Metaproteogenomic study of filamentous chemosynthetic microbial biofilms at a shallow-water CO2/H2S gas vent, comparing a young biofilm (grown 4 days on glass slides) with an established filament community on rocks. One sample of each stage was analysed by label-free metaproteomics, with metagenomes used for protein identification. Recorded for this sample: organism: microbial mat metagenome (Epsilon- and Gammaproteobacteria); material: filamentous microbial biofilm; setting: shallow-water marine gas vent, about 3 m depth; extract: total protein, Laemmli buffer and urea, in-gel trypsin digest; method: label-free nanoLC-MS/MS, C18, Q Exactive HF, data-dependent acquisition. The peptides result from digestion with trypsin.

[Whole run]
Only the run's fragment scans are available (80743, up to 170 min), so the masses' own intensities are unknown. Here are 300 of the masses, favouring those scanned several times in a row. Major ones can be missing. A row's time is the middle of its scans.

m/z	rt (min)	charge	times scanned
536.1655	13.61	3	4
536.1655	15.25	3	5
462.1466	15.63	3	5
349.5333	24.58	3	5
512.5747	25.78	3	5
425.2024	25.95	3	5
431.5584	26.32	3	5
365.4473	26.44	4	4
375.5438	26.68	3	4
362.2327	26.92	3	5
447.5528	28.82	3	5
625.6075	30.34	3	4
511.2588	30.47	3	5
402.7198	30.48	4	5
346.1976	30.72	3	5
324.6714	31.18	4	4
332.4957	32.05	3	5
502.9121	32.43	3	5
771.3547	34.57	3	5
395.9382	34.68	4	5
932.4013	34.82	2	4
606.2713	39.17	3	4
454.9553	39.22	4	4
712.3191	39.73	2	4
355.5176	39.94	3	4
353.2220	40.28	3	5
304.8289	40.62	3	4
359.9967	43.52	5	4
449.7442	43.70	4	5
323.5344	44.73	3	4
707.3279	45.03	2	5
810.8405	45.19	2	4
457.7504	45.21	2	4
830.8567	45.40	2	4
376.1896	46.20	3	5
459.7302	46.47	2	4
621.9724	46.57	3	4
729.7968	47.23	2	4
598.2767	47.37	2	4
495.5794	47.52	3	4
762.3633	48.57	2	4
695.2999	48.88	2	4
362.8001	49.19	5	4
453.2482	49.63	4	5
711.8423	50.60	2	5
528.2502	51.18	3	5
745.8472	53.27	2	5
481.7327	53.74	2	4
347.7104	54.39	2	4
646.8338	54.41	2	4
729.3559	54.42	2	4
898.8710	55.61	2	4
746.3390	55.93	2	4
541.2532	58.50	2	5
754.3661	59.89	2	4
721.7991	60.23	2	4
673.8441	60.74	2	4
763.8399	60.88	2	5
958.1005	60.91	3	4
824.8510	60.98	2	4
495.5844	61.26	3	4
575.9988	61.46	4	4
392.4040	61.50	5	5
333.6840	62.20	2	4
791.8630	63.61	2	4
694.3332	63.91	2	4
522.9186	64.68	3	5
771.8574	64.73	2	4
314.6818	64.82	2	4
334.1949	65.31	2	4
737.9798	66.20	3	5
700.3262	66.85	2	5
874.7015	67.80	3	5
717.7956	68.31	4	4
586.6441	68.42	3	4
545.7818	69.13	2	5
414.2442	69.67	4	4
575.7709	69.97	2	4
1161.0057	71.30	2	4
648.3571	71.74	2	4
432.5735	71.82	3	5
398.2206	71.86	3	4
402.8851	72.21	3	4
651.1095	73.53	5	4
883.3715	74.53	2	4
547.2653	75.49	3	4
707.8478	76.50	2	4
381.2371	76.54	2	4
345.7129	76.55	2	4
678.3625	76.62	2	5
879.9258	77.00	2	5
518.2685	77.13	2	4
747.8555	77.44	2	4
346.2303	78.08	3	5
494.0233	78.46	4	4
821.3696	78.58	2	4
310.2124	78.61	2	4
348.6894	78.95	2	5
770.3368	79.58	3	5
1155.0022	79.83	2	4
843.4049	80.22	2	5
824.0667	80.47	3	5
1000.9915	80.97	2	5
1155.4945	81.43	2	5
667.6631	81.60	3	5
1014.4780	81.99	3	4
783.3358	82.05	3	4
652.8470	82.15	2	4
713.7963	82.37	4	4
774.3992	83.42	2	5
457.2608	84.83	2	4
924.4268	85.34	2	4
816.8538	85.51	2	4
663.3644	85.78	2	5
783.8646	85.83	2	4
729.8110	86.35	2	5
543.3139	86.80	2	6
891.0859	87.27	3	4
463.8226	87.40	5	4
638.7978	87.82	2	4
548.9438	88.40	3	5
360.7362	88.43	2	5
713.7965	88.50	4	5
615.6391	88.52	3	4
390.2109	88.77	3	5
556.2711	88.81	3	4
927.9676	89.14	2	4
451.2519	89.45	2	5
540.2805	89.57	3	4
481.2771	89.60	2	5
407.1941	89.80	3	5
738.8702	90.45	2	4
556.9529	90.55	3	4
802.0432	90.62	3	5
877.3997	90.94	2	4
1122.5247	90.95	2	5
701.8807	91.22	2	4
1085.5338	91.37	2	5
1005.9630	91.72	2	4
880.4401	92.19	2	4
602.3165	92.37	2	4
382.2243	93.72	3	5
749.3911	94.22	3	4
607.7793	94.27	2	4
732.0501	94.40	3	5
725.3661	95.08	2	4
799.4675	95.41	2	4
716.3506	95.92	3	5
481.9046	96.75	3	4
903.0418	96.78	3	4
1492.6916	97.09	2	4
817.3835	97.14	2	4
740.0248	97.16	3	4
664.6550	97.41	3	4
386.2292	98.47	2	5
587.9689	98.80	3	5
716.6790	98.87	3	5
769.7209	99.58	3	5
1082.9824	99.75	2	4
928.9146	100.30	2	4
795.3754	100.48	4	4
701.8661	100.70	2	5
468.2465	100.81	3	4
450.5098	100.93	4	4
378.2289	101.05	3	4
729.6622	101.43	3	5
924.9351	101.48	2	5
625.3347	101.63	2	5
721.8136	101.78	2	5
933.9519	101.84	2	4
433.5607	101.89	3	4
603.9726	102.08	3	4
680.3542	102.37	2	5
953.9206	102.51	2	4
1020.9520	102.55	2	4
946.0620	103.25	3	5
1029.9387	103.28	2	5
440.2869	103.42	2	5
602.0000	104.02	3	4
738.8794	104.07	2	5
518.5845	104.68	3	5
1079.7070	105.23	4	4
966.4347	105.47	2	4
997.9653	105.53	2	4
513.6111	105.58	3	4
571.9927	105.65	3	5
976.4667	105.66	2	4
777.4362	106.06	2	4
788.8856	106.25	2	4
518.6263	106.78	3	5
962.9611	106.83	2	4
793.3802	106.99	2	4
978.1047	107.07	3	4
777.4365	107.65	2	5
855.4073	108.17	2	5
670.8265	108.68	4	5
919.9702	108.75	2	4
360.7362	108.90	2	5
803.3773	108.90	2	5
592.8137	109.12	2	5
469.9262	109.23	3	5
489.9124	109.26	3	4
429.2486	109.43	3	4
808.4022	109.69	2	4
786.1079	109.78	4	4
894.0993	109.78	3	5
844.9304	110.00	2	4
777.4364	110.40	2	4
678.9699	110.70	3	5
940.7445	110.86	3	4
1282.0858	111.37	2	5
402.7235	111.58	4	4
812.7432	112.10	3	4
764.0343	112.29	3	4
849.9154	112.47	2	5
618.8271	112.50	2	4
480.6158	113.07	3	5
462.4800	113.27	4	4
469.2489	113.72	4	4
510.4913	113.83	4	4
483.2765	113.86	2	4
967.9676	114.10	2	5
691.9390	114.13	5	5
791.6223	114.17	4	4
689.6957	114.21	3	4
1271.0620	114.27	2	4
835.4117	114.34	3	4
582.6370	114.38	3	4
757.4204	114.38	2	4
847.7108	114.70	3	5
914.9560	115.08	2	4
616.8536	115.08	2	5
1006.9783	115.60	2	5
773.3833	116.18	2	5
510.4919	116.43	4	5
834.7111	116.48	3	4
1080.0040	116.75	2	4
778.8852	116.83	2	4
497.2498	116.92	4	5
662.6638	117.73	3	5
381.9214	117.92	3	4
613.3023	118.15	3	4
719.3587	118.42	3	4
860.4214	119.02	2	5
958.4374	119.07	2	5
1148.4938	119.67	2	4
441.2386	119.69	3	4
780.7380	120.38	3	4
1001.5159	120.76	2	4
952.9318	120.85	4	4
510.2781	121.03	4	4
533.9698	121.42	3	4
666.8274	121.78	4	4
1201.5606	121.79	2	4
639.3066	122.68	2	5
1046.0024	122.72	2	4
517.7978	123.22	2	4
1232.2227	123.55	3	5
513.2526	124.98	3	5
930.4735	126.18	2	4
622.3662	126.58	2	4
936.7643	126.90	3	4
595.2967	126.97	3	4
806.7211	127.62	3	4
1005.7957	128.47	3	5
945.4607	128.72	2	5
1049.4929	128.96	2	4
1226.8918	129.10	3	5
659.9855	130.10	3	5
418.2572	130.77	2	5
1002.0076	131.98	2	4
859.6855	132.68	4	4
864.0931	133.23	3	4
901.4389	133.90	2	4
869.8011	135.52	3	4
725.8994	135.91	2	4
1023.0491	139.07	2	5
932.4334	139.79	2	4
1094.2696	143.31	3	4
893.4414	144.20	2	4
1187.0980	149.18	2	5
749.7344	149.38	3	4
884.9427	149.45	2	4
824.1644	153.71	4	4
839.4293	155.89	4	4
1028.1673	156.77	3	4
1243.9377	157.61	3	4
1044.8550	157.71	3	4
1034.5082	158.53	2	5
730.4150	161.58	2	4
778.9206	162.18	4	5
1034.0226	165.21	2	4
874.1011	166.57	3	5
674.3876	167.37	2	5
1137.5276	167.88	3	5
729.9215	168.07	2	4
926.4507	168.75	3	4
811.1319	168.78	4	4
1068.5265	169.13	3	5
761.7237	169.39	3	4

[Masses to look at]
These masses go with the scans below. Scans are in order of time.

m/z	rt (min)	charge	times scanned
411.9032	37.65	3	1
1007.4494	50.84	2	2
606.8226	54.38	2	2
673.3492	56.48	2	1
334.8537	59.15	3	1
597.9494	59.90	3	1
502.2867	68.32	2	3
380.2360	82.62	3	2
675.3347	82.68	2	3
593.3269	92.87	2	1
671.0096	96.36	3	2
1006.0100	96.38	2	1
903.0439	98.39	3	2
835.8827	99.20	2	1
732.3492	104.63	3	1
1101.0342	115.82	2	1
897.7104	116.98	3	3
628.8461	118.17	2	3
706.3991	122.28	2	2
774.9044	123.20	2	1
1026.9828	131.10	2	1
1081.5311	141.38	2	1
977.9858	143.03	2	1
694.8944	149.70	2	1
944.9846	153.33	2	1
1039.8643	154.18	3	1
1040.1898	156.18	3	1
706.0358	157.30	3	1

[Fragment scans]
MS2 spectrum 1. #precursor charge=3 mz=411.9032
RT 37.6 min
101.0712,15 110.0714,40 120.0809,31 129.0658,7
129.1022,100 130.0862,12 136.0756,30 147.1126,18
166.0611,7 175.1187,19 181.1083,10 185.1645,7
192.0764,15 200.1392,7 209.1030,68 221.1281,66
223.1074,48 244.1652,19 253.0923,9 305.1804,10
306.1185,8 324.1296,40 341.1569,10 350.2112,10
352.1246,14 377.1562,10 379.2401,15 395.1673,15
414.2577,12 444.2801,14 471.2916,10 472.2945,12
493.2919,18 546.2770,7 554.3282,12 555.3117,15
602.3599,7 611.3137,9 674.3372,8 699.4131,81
Likeliest peptide: TFSAKPAEVKR
Conf.: 99%
Peaks accounted for: immonium F at 120.0809; y1 at 175.1187; a2 at 221.1281; y6^2+ at 350.2112; y7^2+ at 414.2577; y9^2+ at 493.2919; y5 at 602.3599; y6 at 699.4131

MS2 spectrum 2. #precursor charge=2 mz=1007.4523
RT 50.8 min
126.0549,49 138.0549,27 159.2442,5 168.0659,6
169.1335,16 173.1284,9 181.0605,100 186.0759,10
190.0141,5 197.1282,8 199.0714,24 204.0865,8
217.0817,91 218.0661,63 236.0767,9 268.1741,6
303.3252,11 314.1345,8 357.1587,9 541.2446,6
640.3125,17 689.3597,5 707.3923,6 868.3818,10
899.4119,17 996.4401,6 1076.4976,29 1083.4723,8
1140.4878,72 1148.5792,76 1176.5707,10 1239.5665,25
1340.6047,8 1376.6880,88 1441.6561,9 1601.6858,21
Likeliest peptide: SEPVC[+57.0215]TTVGSQDTTGAM[+15.9949]TR
Conf.: 90%
Peaks accounted for: b2-H2O at 199.0714; b2 at 217.0817; b3 at 314.1345; int(PVC[+57.0215]) at 357.1587; y7-CH4SO at 689.3597; y8 at 868.3818; y17^2+ at 899.4119; y9 at 996.4401; y11-CH4SO at 1076.4976; y10 at 1083.4723; y11 at 1140.4878; y12 at 1239.5665; y13 at 1340.6047; y14 at 1441.6561; y15 at 1601.6858

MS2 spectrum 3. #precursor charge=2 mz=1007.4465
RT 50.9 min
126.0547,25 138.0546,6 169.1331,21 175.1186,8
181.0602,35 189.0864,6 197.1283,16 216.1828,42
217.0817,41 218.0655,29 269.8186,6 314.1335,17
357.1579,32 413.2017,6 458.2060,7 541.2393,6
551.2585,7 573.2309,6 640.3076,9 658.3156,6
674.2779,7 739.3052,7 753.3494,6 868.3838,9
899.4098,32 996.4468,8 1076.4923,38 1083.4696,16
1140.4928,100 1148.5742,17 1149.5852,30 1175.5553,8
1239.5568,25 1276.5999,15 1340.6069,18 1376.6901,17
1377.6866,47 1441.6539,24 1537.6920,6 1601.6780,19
Same precursor as scan 2 and at about the same time. The peaks in common include scan 2's y9, y10, y11, y12, y13, y14, y15 and y17^2+.
Likeliest peptide: SEPVC[+57.0215]TTVGSQDTTGAM[+15.9949]TR
Conf.: 99%
Peaks accounted for: int(PV-CO) at 169.1331; y1 at 175.1186; a2 at 189.0864; int(PV) at 197.1283; b2 at 217.0817; b3 at 314.1335; int(PVC[+57.0215]) at 357.1579; b4 at 413.2017; int(PVC[+57.0215]T) at 458.2060; y5 at 551.2585; b5 at 573.2309; b6 at 674.2779; y7 at 753.3494; y8 at 868.3838; y17^2+ at 899.4098; y9 at 996.4468; y11-CH4SO at 1076.4923; y10 at 1083.4696; y11 at 1140.4928; y12-CH4SO at 1175.5553; y12 at 1239.5568; y13-CH4SO at 1276.5999; y13 at 1340.6069; y14 at 1441.6539; y15-CH4SO at 1537.6920; y15 at 1601.6780

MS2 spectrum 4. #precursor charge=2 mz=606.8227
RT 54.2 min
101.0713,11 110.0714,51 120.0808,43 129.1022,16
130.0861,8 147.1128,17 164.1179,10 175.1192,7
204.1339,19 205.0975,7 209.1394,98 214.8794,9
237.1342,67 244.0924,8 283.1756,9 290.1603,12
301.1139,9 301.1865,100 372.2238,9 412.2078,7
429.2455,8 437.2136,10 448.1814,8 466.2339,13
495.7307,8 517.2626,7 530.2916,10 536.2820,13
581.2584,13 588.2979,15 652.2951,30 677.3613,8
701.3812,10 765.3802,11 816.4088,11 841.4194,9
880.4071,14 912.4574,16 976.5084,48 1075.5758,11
Likeliest peptide: HVAEVFTGAPGK
Conf.: 99%
Peaks accounted for: immonium H at 110.0714; immonium F at 120.0808; y1-H2O at 129.1022; y1-NH3 at 130.0861; y1 at 147.1128; y2 at 204.1339; a2 at 209.1394; b2 at 237.1342; y3-H2O at 283.1756; b3-H2O at 290.1603; y3 at 301.1865; y4 at 372.2238; b8-H2O^2+ at 412.2078; y5 at 429.2455; b4 at 437.2136; y6 at 530.2916; b5 at 536.2820; y7 at 677.3613; b8 at 841.4194; b9 at 912.4574; y10 at 976.5084; y11 at 1075.5758

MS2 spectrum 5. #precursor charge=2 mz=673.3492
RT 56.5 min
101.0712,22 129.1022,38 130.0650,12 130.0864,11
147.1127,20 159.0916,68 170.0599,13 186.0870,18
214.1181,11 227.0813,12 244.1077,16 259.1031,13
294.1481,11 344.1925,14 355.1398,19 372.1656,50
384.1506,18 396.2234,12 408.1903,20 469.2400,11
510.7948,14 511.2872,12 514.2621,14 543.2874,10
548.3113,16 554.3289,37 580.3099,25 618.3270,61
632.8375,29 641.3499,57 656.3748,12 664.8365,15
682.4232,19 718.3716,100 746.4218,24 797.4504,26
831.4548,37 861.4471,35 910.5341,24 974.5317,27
Likeliest peptide: not identified

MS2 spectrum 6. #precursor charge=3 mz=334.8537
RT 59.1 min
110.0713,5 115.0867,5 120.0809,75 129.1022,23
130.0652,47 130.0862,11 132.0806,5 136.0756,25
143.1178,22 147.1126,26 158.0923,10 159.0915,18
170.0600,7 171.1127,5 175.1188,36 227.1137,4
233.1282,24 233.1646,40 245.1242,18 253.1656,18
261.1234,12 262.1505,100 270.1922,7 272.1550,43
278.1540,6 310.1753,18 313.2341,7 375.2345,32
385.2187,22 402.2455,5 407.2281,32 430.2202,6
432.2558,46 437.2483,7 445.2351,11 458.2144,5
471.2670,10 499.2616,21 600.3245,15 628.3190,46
Likeliest peptide: LRN[+0.9840]WGISR
Conf.: 95%
Peaks accounted for: int(GI-CO) at 143.1178; y1-NH3 at 158.0923; immonium W at 159.0915; int(GI) at 171.1127; y1 at 175.1188; y2-NH3 at 245.1242; b2-NH3 at 253.1656; y2 at 262.1505; b2 at 270.1922; y3 at 375.2345; b3 at 385.2187; y4 at 432.2558; y7^2+ at 445.2351; int(RN[+0.9840]W) at 458.2144; y5-H2O at 600.3245; b5 at 628.3190

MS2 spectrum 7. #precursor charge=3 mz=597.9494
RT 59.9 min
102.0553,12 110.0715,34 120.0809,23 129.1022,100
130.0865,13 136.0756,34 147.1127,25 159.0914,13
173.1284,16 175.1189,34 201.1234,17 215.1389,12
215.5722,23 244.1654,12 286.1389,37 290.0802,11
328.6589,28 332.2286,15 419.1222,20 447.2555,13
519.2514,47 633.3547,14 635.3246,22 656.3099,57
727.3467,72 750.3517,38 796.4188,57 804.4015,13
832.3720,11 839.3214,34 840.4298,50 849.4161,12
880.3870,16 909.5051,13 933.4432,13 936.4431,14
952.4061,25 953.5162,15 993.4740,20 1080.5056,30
Likeliest peptide: no confident match

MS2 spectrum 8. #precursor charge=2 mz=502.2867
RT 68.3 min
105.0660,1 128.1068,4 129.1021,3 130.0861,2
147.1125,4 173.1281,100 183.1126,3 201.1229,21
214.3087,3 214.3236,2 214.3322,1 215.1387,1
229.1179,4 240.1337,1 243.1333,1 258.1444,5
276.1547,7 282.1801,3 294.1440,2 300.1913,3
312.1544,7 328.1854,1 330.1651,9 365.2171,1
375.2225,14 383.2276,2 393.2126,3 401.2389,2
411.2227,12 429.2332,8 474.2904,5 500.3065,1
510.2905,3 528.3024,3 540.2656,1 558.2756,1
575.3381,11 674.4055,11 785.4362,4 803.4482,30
Likeliest peptide: TVEVTVVEK
Conf.: 99%
Peaks accounted for: y1-H2O at 129.1021; y1-NH3 at 130.0861; y1 at 147.1125; a2 at 173.1281; b2-H2O at 183.1126; b2 at 201.1229; int(VE) at 229.1179; y2-H2O at 258.1444; y2 at 276.1547; int(VTV-H2O) at 282.1801; int(VTV) at 300.1913; b3-H2O at 312.1544; int(VEV) at 328.1854; b3 at 330.1651; y3 at 375.2225; a4 at 401.2389; b4-H2O at 411.2227; b4 at 429.2332; y4 at 474.2904; y5 at 575.3381; y6 at 674.4055; y7-H2O at 785.4362; y7 at 803.4482

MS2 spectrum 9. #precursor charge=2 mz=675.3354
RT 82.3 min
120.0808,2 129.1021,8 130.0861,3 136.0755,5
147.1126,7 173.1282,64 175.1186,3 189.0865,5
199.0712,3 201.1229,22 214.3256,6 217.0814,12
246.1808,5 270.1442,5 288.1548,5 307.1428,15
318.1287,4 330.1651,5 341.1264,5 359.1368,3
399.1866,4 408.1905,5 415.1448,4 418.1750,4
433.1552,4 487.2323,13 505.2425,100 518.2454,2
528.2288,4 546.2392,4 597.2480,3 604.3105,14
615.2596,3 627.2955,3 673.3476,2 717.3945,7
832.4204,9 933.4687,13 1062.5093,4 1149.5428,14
Likeliest peptide: SLSESD[+14.0157]LVPTC[+57.0215]K
Conf.: 25%
Peaks accounted for: y1-H2O at 129.1021; y1-NH3 at 130.0861; y1 at 147.1126; a2 at 173.1282; int(SE-CO) at 189.0865; int(SE-H2O) at 199.0712; b2 at 201.1229; int(SE) at 217.0814; b3-H2O at 270.1442; b3 at 288.1548; y2 at 307.1428; int(LSE) at 330.1651; int(PTC[+57.0215]-H2O) at 341.1264; int(PTC[+57.0215]) at 359.1368; b4-H2O at 399.1866; y3 at 408.1905; int(SESD[+14.0157]) at 433.1552; y4-H2O at 487.2323; y4 at 505.2425; y5 at 604.3105; b6-H2O at 615.2596; y6 at 717.3945; y8 at 933.4687; y9 at 1062.5093; y10 at 1149.5428

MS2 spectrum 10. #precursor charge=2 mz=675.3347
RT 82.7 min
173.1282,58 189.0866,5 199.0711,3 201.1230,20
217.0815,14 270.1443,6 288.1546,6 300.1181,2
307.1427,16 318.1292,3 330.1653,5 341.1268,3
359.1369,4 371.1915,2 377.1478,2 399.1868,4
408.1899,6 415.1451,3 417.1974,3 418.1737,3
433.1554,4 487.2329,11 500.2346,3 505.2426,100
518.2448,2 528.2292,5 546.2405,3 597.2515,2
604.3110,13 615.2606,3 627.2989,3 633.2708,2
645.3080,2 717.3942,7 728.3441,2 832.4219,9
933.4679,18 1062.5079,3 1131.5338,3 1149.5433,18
Likeliest peptide: unidentified

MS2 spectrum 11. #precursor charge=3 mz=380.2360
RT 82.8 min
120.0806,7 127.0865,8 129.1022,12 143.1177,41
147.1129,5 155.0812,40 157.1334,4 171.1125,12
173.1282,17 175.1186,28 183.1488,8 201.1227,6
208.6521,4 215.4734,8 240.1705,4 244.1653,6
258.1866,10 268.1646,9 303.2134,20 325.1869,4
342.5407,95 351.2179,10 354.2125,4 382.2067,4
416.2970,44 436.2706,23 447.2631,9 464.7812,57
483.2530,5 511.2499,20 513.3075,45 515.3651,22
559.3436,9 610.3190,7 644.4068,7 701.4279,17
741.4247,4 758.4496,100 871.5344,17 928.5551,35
Likeliest peptide: IPGLGGEVLKR
Conf.: 99%
Peaks accounted for: int(PG-CO) at 127.0865; int(GL-CO) at 143.1177; int(PG) at 155.0812; int(GL) at 171.1125; y1 at 175.1186; a2 at 183.1488; y3^2+ at 208.6521; a3 at 240.1705; y4^2+ at 258.1866; b3 at 268.1646; y2 at 303.2134; int(PGLG) at 325.1869; y10^3+ at 342.5407; y6^2+ at 351.2179; int(PGLGG) at 382.2067; y3 at 416.2970; y8^2+ at 436.2706; y9^2+ at 464.7812; int(PGLGGE) at 511.2499; y10^2+ at 513.3075; y4 at 515.3651; y5 at 644.4068; y6 at 701.4279; y7-NH3 at 741.4247; y7 at 758.4496; y8 at 871.5344; y9 at 928.5551

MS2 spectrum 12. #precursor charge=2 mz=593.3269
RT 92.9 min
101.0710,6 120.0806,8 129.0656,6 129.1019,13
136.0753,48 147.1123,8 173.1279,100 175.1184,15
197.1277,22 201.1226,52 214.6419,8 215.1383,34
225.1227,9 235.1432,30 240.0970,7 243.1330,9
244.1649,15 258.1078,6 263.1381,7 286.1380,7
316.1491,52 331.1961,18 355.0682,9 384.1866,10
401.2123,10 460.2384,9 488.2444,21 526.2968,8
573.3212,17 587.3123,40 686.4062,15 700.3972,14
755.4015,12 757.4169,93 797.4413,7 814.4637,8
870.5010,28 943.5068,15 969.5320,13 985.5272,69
Likeliest peptide: TVDIGIVSPER
Conf.: 99%
Peaks accounted for: a2 at 173.1279; y1 at 175.1184; b2 at 201.1226; int(DIG) at 286.1380; b3 at 316.1491; y3-NH3 at 384.1866; y3 at 401.2123; y4 at 488.2444; y5 at 587.3123; y6 at 700.3972; y7 at 757.4169; y8 at 870.5010; y9 at 985.5272

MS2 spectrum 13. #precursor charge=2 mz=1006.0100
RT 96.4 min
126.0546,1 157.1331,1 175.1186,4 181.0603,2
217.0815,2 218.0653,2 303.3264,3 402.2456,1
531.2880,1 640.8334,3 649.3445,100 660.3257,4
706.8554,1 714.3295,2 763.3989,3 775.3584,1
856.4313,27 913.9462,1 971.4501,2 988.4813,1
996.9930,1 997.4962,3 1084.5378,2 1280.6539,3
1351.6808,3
Likeliest peptide: AIDGELDPVIGRDEEVQR
Conf.: 99%
Peaks accounted for: a2 at 157.1331; y1 at 175.1186; y3 at 402.2456; y4 at 531.2880; y11-NH3^2+ at 640.8334; y11^2+ at 649.3445; y5 at 660.3257; y12^2+ at 706.8554; b7 at 714.3295; y13^2+ at 763.3989; y6 at 775.3584; y15^2+ at 856.4313; y16^2+ at 913.9462; y8-NH3 at 971.4501; y8 at 988.4813; precursor-H2O^2+ at 996.9930; precursor-NH3^2+ at 997.4962; y9-NH3 at 1084.5378; y11-NH3 at 1280.6539; b13 at 1351.6808

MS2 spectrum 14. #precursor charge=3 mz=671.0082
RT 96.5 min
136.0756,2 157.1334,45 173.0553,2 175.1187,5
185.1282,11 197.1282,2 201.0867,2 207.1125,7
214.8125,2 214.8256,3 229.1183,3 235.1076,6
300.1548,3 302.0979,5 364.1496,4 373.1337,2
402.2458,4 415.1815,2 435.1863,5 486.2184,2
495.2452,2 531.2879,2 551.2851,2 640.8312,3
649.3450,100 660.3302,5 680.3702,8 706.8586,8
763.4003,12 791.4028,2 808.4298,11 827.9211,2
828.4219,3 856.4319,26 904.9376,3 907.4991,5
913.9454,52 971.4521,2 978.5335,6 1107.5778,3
The same neutral mass as scan 13, at another charge and at about the same time. Shared peaks include scan 13's y3, y4, y5, y11^2+, y12^2+, y13^2+, y15^2+ and y16^2+.
Likeliest peptide: AIDGELDPVIGRDEEVQR
Conf.: 99%
Peaks accounted for: a2 at 157.1334; int(DG) at 173.0553; y1 at 175.1187; b2 at 185.1282; int(PV) at 197.1282; int(ID) at 229.1183; b3 at 300.1548; int(DGE) at 302.0979; y3 at 402.2458; int(IDGE) at 415.1815; b5 at 486.2184; y4 at 531.2879; y9^2+ at 551.2851; y11-NH3^2+ at 640.8312; y11^2+ at 649.3450; y5 at 660.3302; y12^2+ at 706.8586; y13^2+ at 763.4003; y14^2+ at 827.9211; y14^2+ iso1 at 828.4219; y15^2+ at 856.4319; y16-H2O^2+ at 904.9376; y16^2+ at 913.9454; y8-NH3 at 971.4521

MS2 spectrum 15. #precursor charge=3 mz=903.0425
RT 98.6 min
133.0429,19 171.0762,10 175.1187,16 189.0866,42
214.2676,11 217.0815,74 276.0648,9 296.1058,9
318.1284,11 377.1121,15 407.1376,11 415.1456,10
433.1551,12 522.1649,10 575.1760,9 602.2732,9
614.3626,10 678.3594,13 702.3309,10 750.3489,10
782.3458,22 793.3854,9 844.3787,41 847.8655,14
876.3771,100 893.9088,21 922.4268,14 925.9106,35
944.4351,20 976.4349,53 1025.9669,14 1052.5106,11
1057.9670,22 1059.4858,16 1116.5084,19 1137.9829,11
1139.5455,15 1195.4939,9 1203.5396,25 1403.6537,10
Likeliest peptide: AETDC[+57.0215]YTTAM[+15.9949]C[+57.0215]ALSGHEDAM[+15.9949]ATIR
Conf.: 90%
Peaks accounted for: immonium C(cam) at 133.0429; y1 at 175.1187; y11^2+ at 602.2732; y6-CH4SO at 614.3626; y6 at 678.3594; y7 at 793.3854; y15^2+ at 847.8655; y8 at 922.4268; y10-CH4SO at 1052.5106; y9 at 1059.4858; y10 at 1116.5084; y11-CH4SO at 1139.5455; y11 at 1203.5396

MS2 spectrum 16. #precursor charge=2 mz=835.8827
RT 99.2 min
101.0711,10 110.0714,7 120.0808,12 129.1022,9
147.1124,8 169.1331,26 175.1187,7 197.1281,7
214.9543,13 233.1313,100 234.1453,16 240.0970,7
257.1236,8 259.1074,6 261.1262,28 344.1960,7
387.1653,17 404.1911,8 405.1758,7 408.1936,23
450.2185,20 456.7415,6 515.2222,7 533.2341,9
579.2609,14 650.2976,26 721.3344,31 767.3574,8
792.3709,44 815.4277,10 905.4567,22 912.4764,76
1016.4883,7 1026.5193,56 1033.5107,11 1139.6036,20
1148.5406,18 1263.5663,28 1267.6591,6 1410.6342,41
Likeliest peptide: M[+15.9949]IFDDQLAAAESESK
Conf.: 99%
Peaks accounted for: immonium Q at 101.0711; immonium F at 120.0808; y1-H2O at 129.1022; y1 at 147.1124; b2-CH4SO at 197.1281; a2 at 233.1313; y2 at 234.1453; b2 at 261.1262; b3-CH4SO at 344.1960; b3 at 408.1936; y4 at 450.2185; y5 at 579.2609; y6 at 650.2976; y7 at 721.3344; y8 at 792.3709; y9 at 905.4567; y10-NH3 at 1016.4883; y10 at 1033.5107; y11 at 1148.5406; y12 at 1263.5663; y13 at 1410.6342

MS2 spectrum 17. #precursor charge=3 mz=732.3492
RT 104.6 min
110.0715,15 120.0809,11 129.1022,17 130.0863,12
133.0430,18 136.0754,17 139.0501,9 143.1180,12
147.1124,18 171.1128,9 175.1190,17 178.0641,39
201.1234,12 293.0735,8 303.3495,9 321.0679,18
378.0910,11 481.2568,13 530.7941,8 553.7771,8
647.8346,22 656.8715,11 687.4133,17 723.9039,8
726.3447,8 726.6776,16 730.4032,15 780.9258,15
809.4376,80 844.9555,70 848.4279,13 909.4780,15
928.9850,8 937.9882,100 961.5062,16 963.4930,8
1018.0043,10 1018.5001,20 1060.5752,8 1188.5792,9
Likeliest peptide: C[+57.0215]C[+57.0215]GEAGTFAVSRPDIASQLR
Conf.: 99%
Peaks accounted for: immonium F at 120.0809; a1 at 133.0430; int(AV-CO) at 143.1180; int(AV) at 171.1128; y1 at 175.1190; a2 at 293.0735; b2 at 321.0679; b3 at 378.0910; y12^2+ at 656.8715; y6 at 687.4133; precursor-H2O^3+ at 726.3447; precursor-NH3^3+ at 726.6776; y13^2+ at 730.4032; y14^2+ at 780.9258; y15^2+ at 809.4376; y16^2+ at 844.9555; y17^2+ at 909.4780; y18-H2O^2+ at 928.9850; y18^2+ at 937.9882; y19^2+ at 1018.0043; y19^2+ iso1 at 1018.5001

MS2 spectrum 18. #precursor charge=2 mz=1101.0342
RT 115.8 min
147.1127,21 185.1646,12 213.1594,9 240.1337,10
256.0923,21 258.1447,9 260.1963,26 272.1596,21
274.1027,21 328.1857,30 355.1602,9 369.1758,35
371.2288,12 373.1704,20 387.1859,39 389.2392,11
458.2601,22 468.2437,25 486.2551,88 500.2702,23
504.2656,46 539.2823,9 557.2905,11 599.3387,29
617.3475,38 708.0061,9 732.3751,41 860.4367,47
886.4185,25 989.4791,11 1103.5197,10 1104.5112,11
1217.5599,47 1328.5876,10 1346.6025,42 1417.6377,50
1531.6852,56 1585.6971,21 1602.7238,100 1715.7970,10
Likeliest peptide: VLN[+0.9840]SAIANAENNEGADIDELK
Conf.: 98%
Peaks accounted for: y1 at 147.1127; a2 at 185.1646; b2 at 213.1594; int(N[+0.9840]SA-H2O) at 256.0923; y2 at 260.1963; int(SAI) at 272.1596; int(N[+0.9840]SA) at 274.1027; b3 at 328.1857; y3-H2O at 371.2288; int(LN[+0.9840]SA) at 387.1859; y3 at 389.2392; a5 at 458.2601; b5-H2O at 468.2437; b5 at 486.2551; y4 at 504.2656; b6 at 599.3387; y5 at 617.3475; y6 at 732.3751; y8 at 860.4367; y9 at 989.4791; y10 at 1103.5197; y11 at 1217.5599; y12-H2O at 1328.5876; y12 at 1346.6025; y13 at 1417.6377; y14 at 1531.6852; y15-NH3 at 1585.6971; y15 at 1602.7238; y16 at 1715.7970

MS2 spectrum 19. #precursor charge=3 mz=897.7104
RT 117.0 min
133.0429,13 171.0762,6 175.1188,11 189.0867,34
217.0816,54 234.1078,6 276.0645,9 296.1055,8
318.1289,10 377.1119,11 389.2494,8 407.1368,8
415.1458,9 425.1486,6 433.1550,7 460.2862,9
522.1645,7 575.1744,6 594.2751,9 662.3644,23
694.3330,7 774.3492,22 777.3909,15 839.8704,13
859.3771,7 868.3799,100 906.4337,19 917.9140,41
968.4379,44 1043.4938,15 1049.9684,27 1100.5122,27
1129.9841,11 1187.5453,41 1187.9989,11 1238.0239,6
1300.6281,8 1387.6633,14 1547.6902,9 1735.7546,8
Compared with scan 15, this peptide measures about 16.00 Da lighter. Shared peaks include scan 15's y1. Moved by the same mass: that scan's y6 to 662.3644, y7 to 777.3909, y8 to 906.4337, y9 to 1043.4938, y10 to 1100.5122.
Likeliest peptide: AETDC[+57.0215]YTTAM[+15.9949]C[+57.0215]ALSGHEDAMATIR
Conf.: 90%
Peaks accounted for: immonium C(cam) at 133.0429; y1 at 175.1188; int(TDC[+57.0215]) at 377.1119; y3 at 389.2494; int(C[+57.0215]YT-H2O) at 407.1368; int(C[+57.0215]YT) at 425.1486; y4 at 460.2862; y11^2+ at 594.2751; y6 at 662.3644; y7 at 777.3909; y15^2+ at 839.8704; y8 at 906.4337; y9 at 1043.4938; y10 at 1100.5122; y11 at 1187.5453; y12 at 1300.6281

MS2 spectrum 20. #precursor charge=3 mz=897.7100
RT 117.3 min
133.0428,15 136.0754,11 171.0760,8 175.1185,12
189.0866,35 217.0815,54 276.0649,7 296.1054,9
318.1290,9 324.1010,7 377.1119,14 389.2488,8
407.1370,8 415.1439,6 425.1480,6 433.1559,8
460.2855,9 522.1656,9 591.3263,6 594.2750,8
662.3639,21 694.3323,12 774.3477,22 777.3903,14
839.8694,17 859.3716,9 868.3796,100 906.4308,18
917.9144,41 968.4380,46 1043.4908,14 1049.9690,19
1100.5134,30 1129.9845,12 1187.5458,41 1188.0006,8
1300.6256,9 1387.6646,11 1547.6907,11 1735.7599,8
The same precursor as scan 19 and at about the same time. Recurring here: that scan's y7, y8, y9, y10, y11, y11^2+, y12 and y15^2+.
Likeliest peptide: AETDC[+57.0215]YTTAM[+15.9949]C[+57.0215]ALSGHEDAMATIR
Conf.: 99%
Peaks accounted for: immonium C(cam) at 133.0428; immonium Y at 136.0754; y1 at 175.1185; int(TDC[+57.0215]) at 377.1119; y3 at 389.2488; int(C[+57.0215]YT-H2O) at 407.1370; int(C[+57.0215]YT) at 425.1480; y4 at 460.2855; y5 at 591.3263; y11^2+ at 594.2750; y6 at 662.3639; y7 at 777.3903; y15^2+ at 839.8694; y8 at 906.4308; y9 at 1043.4908; y10 at 1100.5134; y11 at 1187.5458; y12 at 1300.6256

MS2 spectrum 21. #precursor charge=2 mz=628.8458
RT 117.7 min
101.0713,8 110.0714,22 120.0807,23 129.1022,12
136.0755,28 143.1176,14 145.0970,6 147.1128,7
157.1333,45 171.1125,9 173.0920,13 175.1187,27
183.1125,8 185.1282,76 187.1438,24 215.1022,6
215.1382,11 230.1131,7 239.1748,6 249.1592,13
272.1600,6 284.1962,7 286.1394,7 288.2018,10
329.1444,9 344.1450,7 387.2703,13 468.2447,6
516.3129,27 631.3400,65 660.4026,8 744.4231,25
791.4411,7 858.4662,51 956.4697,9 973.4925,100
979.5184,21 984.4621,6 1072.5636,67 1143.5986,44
Likeliest peptide: IAVDNIDEVIR
Conf.: 99%
Peaks accounted for: int(AV-CO) at 143.1176; a2 at 157.1333; int(AV) at 171.1125; y1 at 175.1187; b2 at 185.1282; int(VD) at 215.1022; b3 at 284.1962; int(AVD) at 286.1394; y2 at 288.2018; int(VDN) at 329.1444; int(DEV) at 344.1450; y3 at 387.2703; y4 at 516.3129; y5 at 631.3400; y6 at 744.4231; y7 at 858.4662; y8-NH3 at 956.4697; y8 at 973.4925; y9 at 1072.5636; y10 at 1143.5986

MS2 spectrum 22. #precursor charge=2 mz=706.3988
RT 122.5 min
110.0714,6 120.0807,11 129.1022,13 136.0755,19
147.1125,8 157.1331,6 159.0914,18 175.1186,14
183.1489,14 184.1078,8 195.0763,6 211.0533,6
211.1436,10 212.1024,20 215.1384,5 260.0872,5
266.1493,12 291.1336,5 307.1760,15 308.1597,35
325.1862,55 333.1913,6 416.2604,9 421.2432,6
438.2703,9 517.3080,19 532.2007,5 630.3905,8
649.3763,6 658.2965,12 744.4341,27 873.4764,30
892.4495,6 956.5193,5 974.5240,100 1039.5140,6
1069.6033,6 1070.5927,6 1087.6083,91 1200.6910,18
Likeliest peptide: NPILTENITGLAR
Conf.: 99%
Peaks accounted for: y1 at 175.1186; int(PI-CO) at 183.1489; a2 at 184.1078; b2-NH3 at 195.0763; int(PI) at 211.1436; b2 at 212.1024; int(LT) at 215.1384; b3-H2O at 307.1760; b3-NH3 at 308.1597; b3 at 325.1862; y4 at 416.2604; b4-NH3 at 421.2432; b4 at 438.2703; y5 at 517.3080; y6 at 630.3905; y12^2+ at 649.3763; y7 at 744.4341; y8 at 873.4764; y9-H2O at 956.5193; y9 at 974.5240; y10-H2O at 1069.6033; y10 at 1087.6083; y11 at 1200.6910

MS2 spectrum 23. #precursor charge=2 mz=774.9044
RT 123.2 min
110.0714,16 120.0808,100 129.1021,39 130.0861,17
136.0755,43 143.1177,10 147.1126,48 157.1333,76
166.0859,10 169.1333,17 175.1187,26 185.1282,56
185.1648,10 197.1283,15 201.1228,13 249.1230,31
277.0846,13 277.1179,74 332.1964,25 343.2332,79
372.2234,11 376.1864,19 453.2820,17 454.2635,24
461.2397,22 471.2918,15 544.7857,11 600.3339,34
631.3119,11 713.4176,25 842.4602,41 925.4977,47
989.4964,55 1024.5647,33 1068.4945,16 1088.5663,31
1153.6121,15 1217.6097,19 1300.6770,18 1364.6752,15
Likeliest peptide: unassigned

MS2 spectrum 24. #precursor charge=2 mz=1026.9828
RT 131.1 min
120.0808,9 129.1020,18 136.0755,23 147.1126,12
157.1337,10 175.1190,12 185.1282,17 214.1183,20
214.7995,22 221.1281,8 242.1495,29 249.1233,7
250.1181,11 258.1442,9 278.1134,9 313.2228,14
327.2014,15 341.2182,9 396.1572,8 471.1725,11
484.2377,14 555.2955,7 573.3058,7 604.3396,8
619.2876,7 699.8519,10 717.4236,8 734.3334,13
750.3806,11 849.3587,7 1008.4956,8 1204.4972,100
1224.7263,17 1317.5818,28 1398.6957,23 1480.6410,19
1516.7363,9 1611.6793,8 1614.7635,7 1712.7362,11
Likeliest peptide: ALGVTMYLPEEDSYSYSK
Conf.: 90%
Peaks accounted for: y1-H2O at 129.1020; immonium Y at 136.0755; y1 at 147.1126; a2 at 157.1337; b2 at 185.1282; b3 at 242.1495; int(GVT) at 258.1442; a4 at 313.2228; b4 at 341.2182; int(TMY) at 396.1572; int(PEED) at 471.1725; y4 at 484.2377; b6-H2O at 555.2955; b6 at 573.3058; y6 at 734.3334; y7 at 849.3587; y10 at 1204.4972; y11 at 1317.5818; y12 at 1480.6410; y13 at 1611.6793; y14 at 1712.7362
Looks chimeric with: VNLIDTPGHVDFTLEVER, charge 2, m/z 1027.53; its peaks: y1 at 175.1190; b2 at 214.1183; b3 at 327.2014; y8 at 1008.4956; y12 at 1398.6957; y14 at 1614.7635

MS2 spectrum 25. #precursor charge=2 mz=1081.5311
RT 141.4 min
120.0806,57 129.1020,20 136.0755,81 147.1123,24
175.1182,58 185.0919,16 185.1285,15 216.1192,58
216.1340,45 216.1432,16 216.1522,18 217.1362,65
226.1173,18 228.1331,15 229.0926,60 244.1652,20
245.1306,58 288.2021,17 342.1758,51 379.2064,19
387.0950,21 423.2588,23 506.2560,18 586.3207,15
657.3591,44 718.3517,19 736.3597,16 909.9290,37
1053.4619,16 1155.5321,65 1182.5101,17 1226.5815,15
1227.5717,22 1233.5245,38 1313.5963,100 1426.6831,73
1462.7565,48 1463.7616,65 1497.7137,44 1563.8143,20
Likeliest peptide: IMVGTYALSAGYYDAYYLK
Conf.: 99%
Peaks accounted for: y1-H2O at 129.1020; immonium Y at 136.0755; y1 at 147.1123; int(AL) at 185.1285; a2 at 217.1362; b2 at 245.1306; y3 at 423.2588; y4 at 586.3207; y5 at 657.3591; b7-H2O at 718.3517; b7 at 736.3597; y16^2+ at 909.9290; y9 at 1155.5321; y11 at 1313.5963; y12 at 1426.6831; y13 at 1497.7137

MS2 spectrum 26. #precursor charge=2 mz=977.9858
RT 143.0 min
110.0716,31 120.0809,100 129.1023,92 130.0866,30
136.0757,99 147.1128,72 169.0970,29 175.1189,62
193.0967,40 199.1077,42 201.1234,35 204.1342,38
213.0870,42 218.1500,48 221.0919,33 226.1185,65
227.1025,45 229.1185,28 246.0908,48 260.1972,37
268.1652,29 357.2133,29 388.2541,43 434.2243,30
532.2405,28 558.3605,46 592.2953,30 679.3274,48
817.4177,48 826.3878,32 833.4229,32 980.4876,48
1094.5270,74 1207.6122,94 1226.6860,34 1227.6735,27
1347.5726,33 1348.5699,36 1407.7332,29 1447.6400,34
Likeliest peptide: GYTPESILNFC[+57.0215]DGIGIAK
Conf.: 99%
Peaks accounted for: immonium F at 120.0809; y1-H2O at 129.1023; y1-NH3 at 130.0866; immonium Y at 136.0757; y1 at 147.1128; a2 at 193.0967; int(TP) at 199.1077; y2-NH3 at 201.1234; y2 at 218.1500; b2 at 221.0919; int(PE) at 227.1025; y4 at 388.2541; y6 at 558.3605; y15^2+ at 817.4177; y8 at 833.4229; y9 at 980.4876; y10 at 1094.5270; y11 at 1207.6122; y13 at 1407.7332

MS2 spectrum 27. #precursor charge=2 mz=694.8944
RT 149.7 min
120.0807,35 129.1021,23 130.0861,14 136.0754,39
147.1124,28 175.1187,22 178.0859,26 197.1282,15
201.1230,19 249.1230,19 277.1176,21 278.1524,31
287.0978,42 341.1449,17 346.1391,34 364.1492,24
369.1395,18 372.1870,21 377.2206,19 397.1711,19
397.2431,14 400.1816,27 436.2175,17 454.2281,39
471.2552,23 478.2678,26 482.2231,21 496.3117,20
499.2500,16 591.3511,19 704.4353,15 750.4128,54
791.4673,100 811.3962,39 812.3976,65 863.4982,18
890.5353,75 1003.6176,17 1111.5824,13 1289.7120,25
Likeliest peptide: VN[+0.9840]GNLVALLTVM[+15.9949]K
Conf.: 90%
Peaks accounted for: y1-H2O at 129.1021; y1-NH3 at 130.0861; y1 at 147.1124; y2-NH3 at 277.1176; int(N[+0.9840]GN) at 287.0978; b4-NH3 at 369.1395; int(N[+0.9840]GNL) at 400.1816; a5 at 471.2552; b5-NH3 at 482.2231; b5 at 499.2500; y7 at 791.4673; y8 at 890.5353; y9 at 1003.6176; y12 at 1289.7120

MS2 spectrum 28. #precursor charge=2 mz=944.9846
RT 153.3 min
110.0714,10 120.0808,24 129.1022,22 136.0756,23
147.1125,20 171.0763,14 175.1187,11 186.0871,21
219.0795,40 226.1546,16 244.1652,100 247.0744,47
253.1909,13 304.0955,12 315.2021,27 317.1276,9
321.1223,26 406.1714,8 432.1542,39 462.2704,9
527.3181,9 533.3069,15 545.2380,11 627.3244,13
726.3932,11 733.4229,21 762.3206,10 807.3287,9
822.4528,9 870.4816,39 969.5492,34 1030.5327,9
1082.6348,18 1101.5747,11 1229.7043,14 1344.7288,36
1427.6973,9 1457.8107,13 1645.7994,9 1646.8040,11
Likeliest peptide: DMGQIDFIVHSIAFAPK
Conf.: 99%
Peaks accounted for: immonium H at 110.0714; immonium F at 120.0808; y1-H2O at 129.1022; y1 at 147.1125; int(GQ) at 186.0871; a2 at 219.0795; y2-H2O at 226.1546; y2 at 244.1652; b2 at 247.0744; b3 at 304.0955; y3 at 315.2021; int(MGQ) at 317.1276; b4 at 432.1542; y4 at 462.2704; y5 at 533.3069; b5 at 545.2380; y7 at 733.4229; b7 at 807.3287; y8 at 870.4816; y9 at 969.5492; y10 at 1082.6348; y11 at 1229.7043; y12 at 1344.7288; b13 at 1427.6973; y13 at 1457.8107; b15 at 1645.7994; b15 iso1 at 1646.8040

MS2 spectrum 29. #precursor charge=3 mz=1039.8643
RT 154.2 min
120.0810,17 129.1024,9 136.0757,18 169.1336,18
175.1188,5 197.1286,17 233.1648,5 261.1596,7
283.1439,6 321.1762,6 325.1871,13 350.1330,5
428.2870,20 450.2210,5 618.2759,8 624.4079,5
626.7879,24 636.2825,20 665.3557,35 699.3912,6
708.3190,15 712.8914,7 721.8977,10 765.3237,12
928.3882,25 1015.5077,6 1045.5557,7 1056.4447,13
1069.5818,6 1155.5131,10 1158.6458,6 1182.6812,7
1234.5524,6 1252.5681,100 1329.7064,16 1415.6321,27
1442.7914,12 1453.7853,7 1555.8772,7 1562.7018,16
Likeliest peptide: KSVLPVYEELNGLLFYPVQYEGEESSK
Conf.: 99%
Peaks accounted for: immonium F at 120.0810; y1-H2O at 129.1024; immonium Y at 136.0757; int(PV-CO) at 169.1336; int(PV) at 197.1286; int(LF-CO) at 233.1648; int(LF) at 261.1596; y3 at 321.1762; int(PVQ) at 325.1871; int(YEG) at 350.1330; b4 at 428.2870; y4 at 450.2210; y6-H2O at 618.2759; b6 at 624.4079; y11^2+ at 626.7879; y6 at 636.2825; b12^2+ at 665.3557; y12^2+ at 708.3190; b13-H2O^2+ at 712.8914; b13^2+ at 721.8977; y7 at 765.3237; y8 at 928.3882; b9 at 1045.5557; y9 at 1056.4447; y10 at 1155.5131; b10 at 1158.6458; y11-H2O at 1234.5524; y11 at 1252.5681; b12 at 1329.7064; y12 at 1415.6321; b13 at 1442.7914; b14 at 1555.8772; y13 at 1562.7018

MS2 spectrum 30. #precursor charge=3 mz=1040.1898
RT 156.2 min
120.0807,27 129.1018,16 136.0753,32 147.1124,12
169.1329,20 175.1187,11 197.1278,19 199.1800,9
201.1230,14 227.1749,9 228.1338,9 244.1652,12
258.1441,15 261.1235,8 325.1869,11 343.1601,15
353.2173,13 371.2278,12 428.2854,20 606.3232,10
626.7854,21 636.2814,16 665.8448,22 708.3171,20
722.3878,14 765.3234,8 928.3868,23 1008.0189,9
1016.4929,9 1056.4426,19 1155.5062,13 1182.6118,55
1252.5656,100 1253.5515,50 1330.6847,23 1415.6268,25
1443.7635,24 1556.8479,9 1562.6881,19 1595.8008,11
Relative to scan 29, this peptide measures about 0.98 Da heavier. Shared peaks include that scan's y8, y9, y10, y11, y11^2+, y12, y12^2+ and y13. Moved by the same mass, divided by the ion's charge: scan 29's b12 to 1330.6847, b12^2+ to 665.8448, b13 to 1443.7635, b13^2+ to 722.3878, b14 to 1556.8479.
Likeliest peptide: KSVLPVYEELN[+0.9840]GLLFYPVQYEGEESSK
Conf.: 75%
Peaks accounted for: immonium F at 120.0807; y1-H2O at 129.1018; immonium Y at 136.0753; y1 at 147.1124; int(PV-CO) at 169.1329; int(PV) at 197.1278; int(LL-CO) at 199.1800; int(LL) at 227.1749; int(VQ) at 228.1338; int(YP) at 261.1235; int(PVQ) at 325.1869; b4 at 428.2854; y11^2+ at 626.7854; y6 at 636.2814; b12^2+ at 665.8448; y12^2+ at 708.3171; b13^2+ at 722.3878; y7 at 765.3234; y8 at 928.3868; y9 at 1056.4426; y10 at 1155.5062; y11 at 1252.5656; b12 at 1330.6847; y12 at 1415.6268; b13 at 1443.7635; b14 at 1556.8479; y13 at 1562.6881

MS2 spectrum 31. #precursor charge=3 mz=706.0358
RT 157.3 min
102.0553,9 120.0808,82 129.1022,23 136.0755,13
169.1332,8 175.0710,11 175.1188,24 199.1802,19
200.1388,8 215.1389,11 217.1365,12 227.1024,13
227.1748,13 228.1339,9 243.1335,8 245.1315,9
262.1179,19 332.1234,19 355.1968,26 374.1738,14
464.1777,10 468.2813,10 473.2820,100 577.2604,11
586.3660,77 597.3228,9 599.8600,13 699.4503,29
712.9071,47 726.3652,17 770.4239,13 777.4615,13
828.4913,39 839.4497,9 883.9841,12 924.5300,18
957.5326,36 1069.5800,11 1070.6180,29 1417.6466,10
Likeliest peptide: DSFNLDPEKLEEILGQIR
Conf.: 99%
Peaks accounted for: immonium E at 102.0553; immonium F at 120.0808; a2 at 175.0710; y1 at 175.1188; int(IL-CO) at 199.1802; int(NL-CO) at 200.1388; int(LE-CO) at 215.1389; int(PE) at 227.1024; int(IL) at 227.1748; int(NL) at 228.1339; int(LE) at 243.1335; int(FN) at 262.1179; b3-H2O at 332.1234; int(PEK) at 355.1968; b4 at 464.1777; int(PEKL) at 468.2813; y4 at 473.2820; b5 at 577.2604; y5 at 586.3660; int(PEKLE) at 597.3228; y10^2+ at 599.8600; y6 at 699.4503; y12^2+ at 712.9071; int(PEKLEE) at 726.3652; y13^2+ at 770.4239; y7 at 828.4913; y15^2+ at 883.9841; y8 at 957.5326; y9 at 1070.6180; b12 at 1417.6466

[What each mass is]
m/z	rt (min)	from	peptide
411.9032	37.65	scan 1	TFSAKPAEVKR
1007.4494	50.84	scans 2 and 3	SEPVC[+57.0215]TTVGSQDTTGAM[+15.9949]TR
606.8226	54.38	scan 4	HVAEVFTGAPGK
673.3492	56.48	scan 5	unlabelled
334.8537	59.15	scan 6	LRN[+0.9840]WGISR
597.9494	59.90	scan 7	unlabelled
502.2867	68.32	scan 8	TVEVTVVEK
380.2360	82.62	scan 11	IPGLGGEVLKR
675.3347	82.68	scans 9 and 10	SLSESD[+14.0157]LVPTC[+57.0215]K (only a guess)
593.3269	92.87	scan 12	TVDIGIVSPER
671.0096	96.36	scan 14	AIDGELDPVIGRDEEVQR
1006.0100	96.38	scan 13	AIDGELDPVIGRDEEVQR
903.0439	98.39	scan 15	AETDC[+57.0215]YTTAM[+15.9949]C[+57.0215]ALSGHEDAM[+15.9949]ATIR
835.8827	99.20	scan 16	M[+15.9949]IFDDQLAAAESESK
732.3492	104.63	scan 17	C[+57.0215]C[+57.0215]GEAGTFAVSRPDIASQLR
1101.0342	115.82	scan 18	VLN[+0.9840]SAIANAENNEGADIDELK
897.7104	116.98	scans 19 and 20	AETDC[+57.0215]YTTAM[+15.9949]C[+57.0215]ALSGHEDAMATIR
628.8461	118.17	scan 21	IAVDNIDEVIR
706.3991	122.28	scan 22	NPILTENITGLAR
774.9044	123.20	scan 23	unlabelled
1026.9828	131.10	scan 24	ALGVTMYLPEEDSYSYSK
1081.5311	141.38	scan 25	IMVGTYALSAGYYDAYYLK
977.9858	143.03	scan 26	GYTPESILNFC[+57.0215]DGIGIAK
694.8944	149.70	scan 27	VN[+0.9840]GNLVALLTVM[+15.9949]K
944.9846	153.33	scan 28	DMGQIDFIVHSIAFAPK
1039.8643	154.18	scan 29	KSVLPVYEELNGLLFYPVQYEGEESSK
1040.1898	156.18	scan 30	KSVLPVYEELN[+0.9840]GLLFYPVQYEGEESSK (uncertain)
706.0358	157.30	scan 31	DSFNLDPEKLEEILGQIR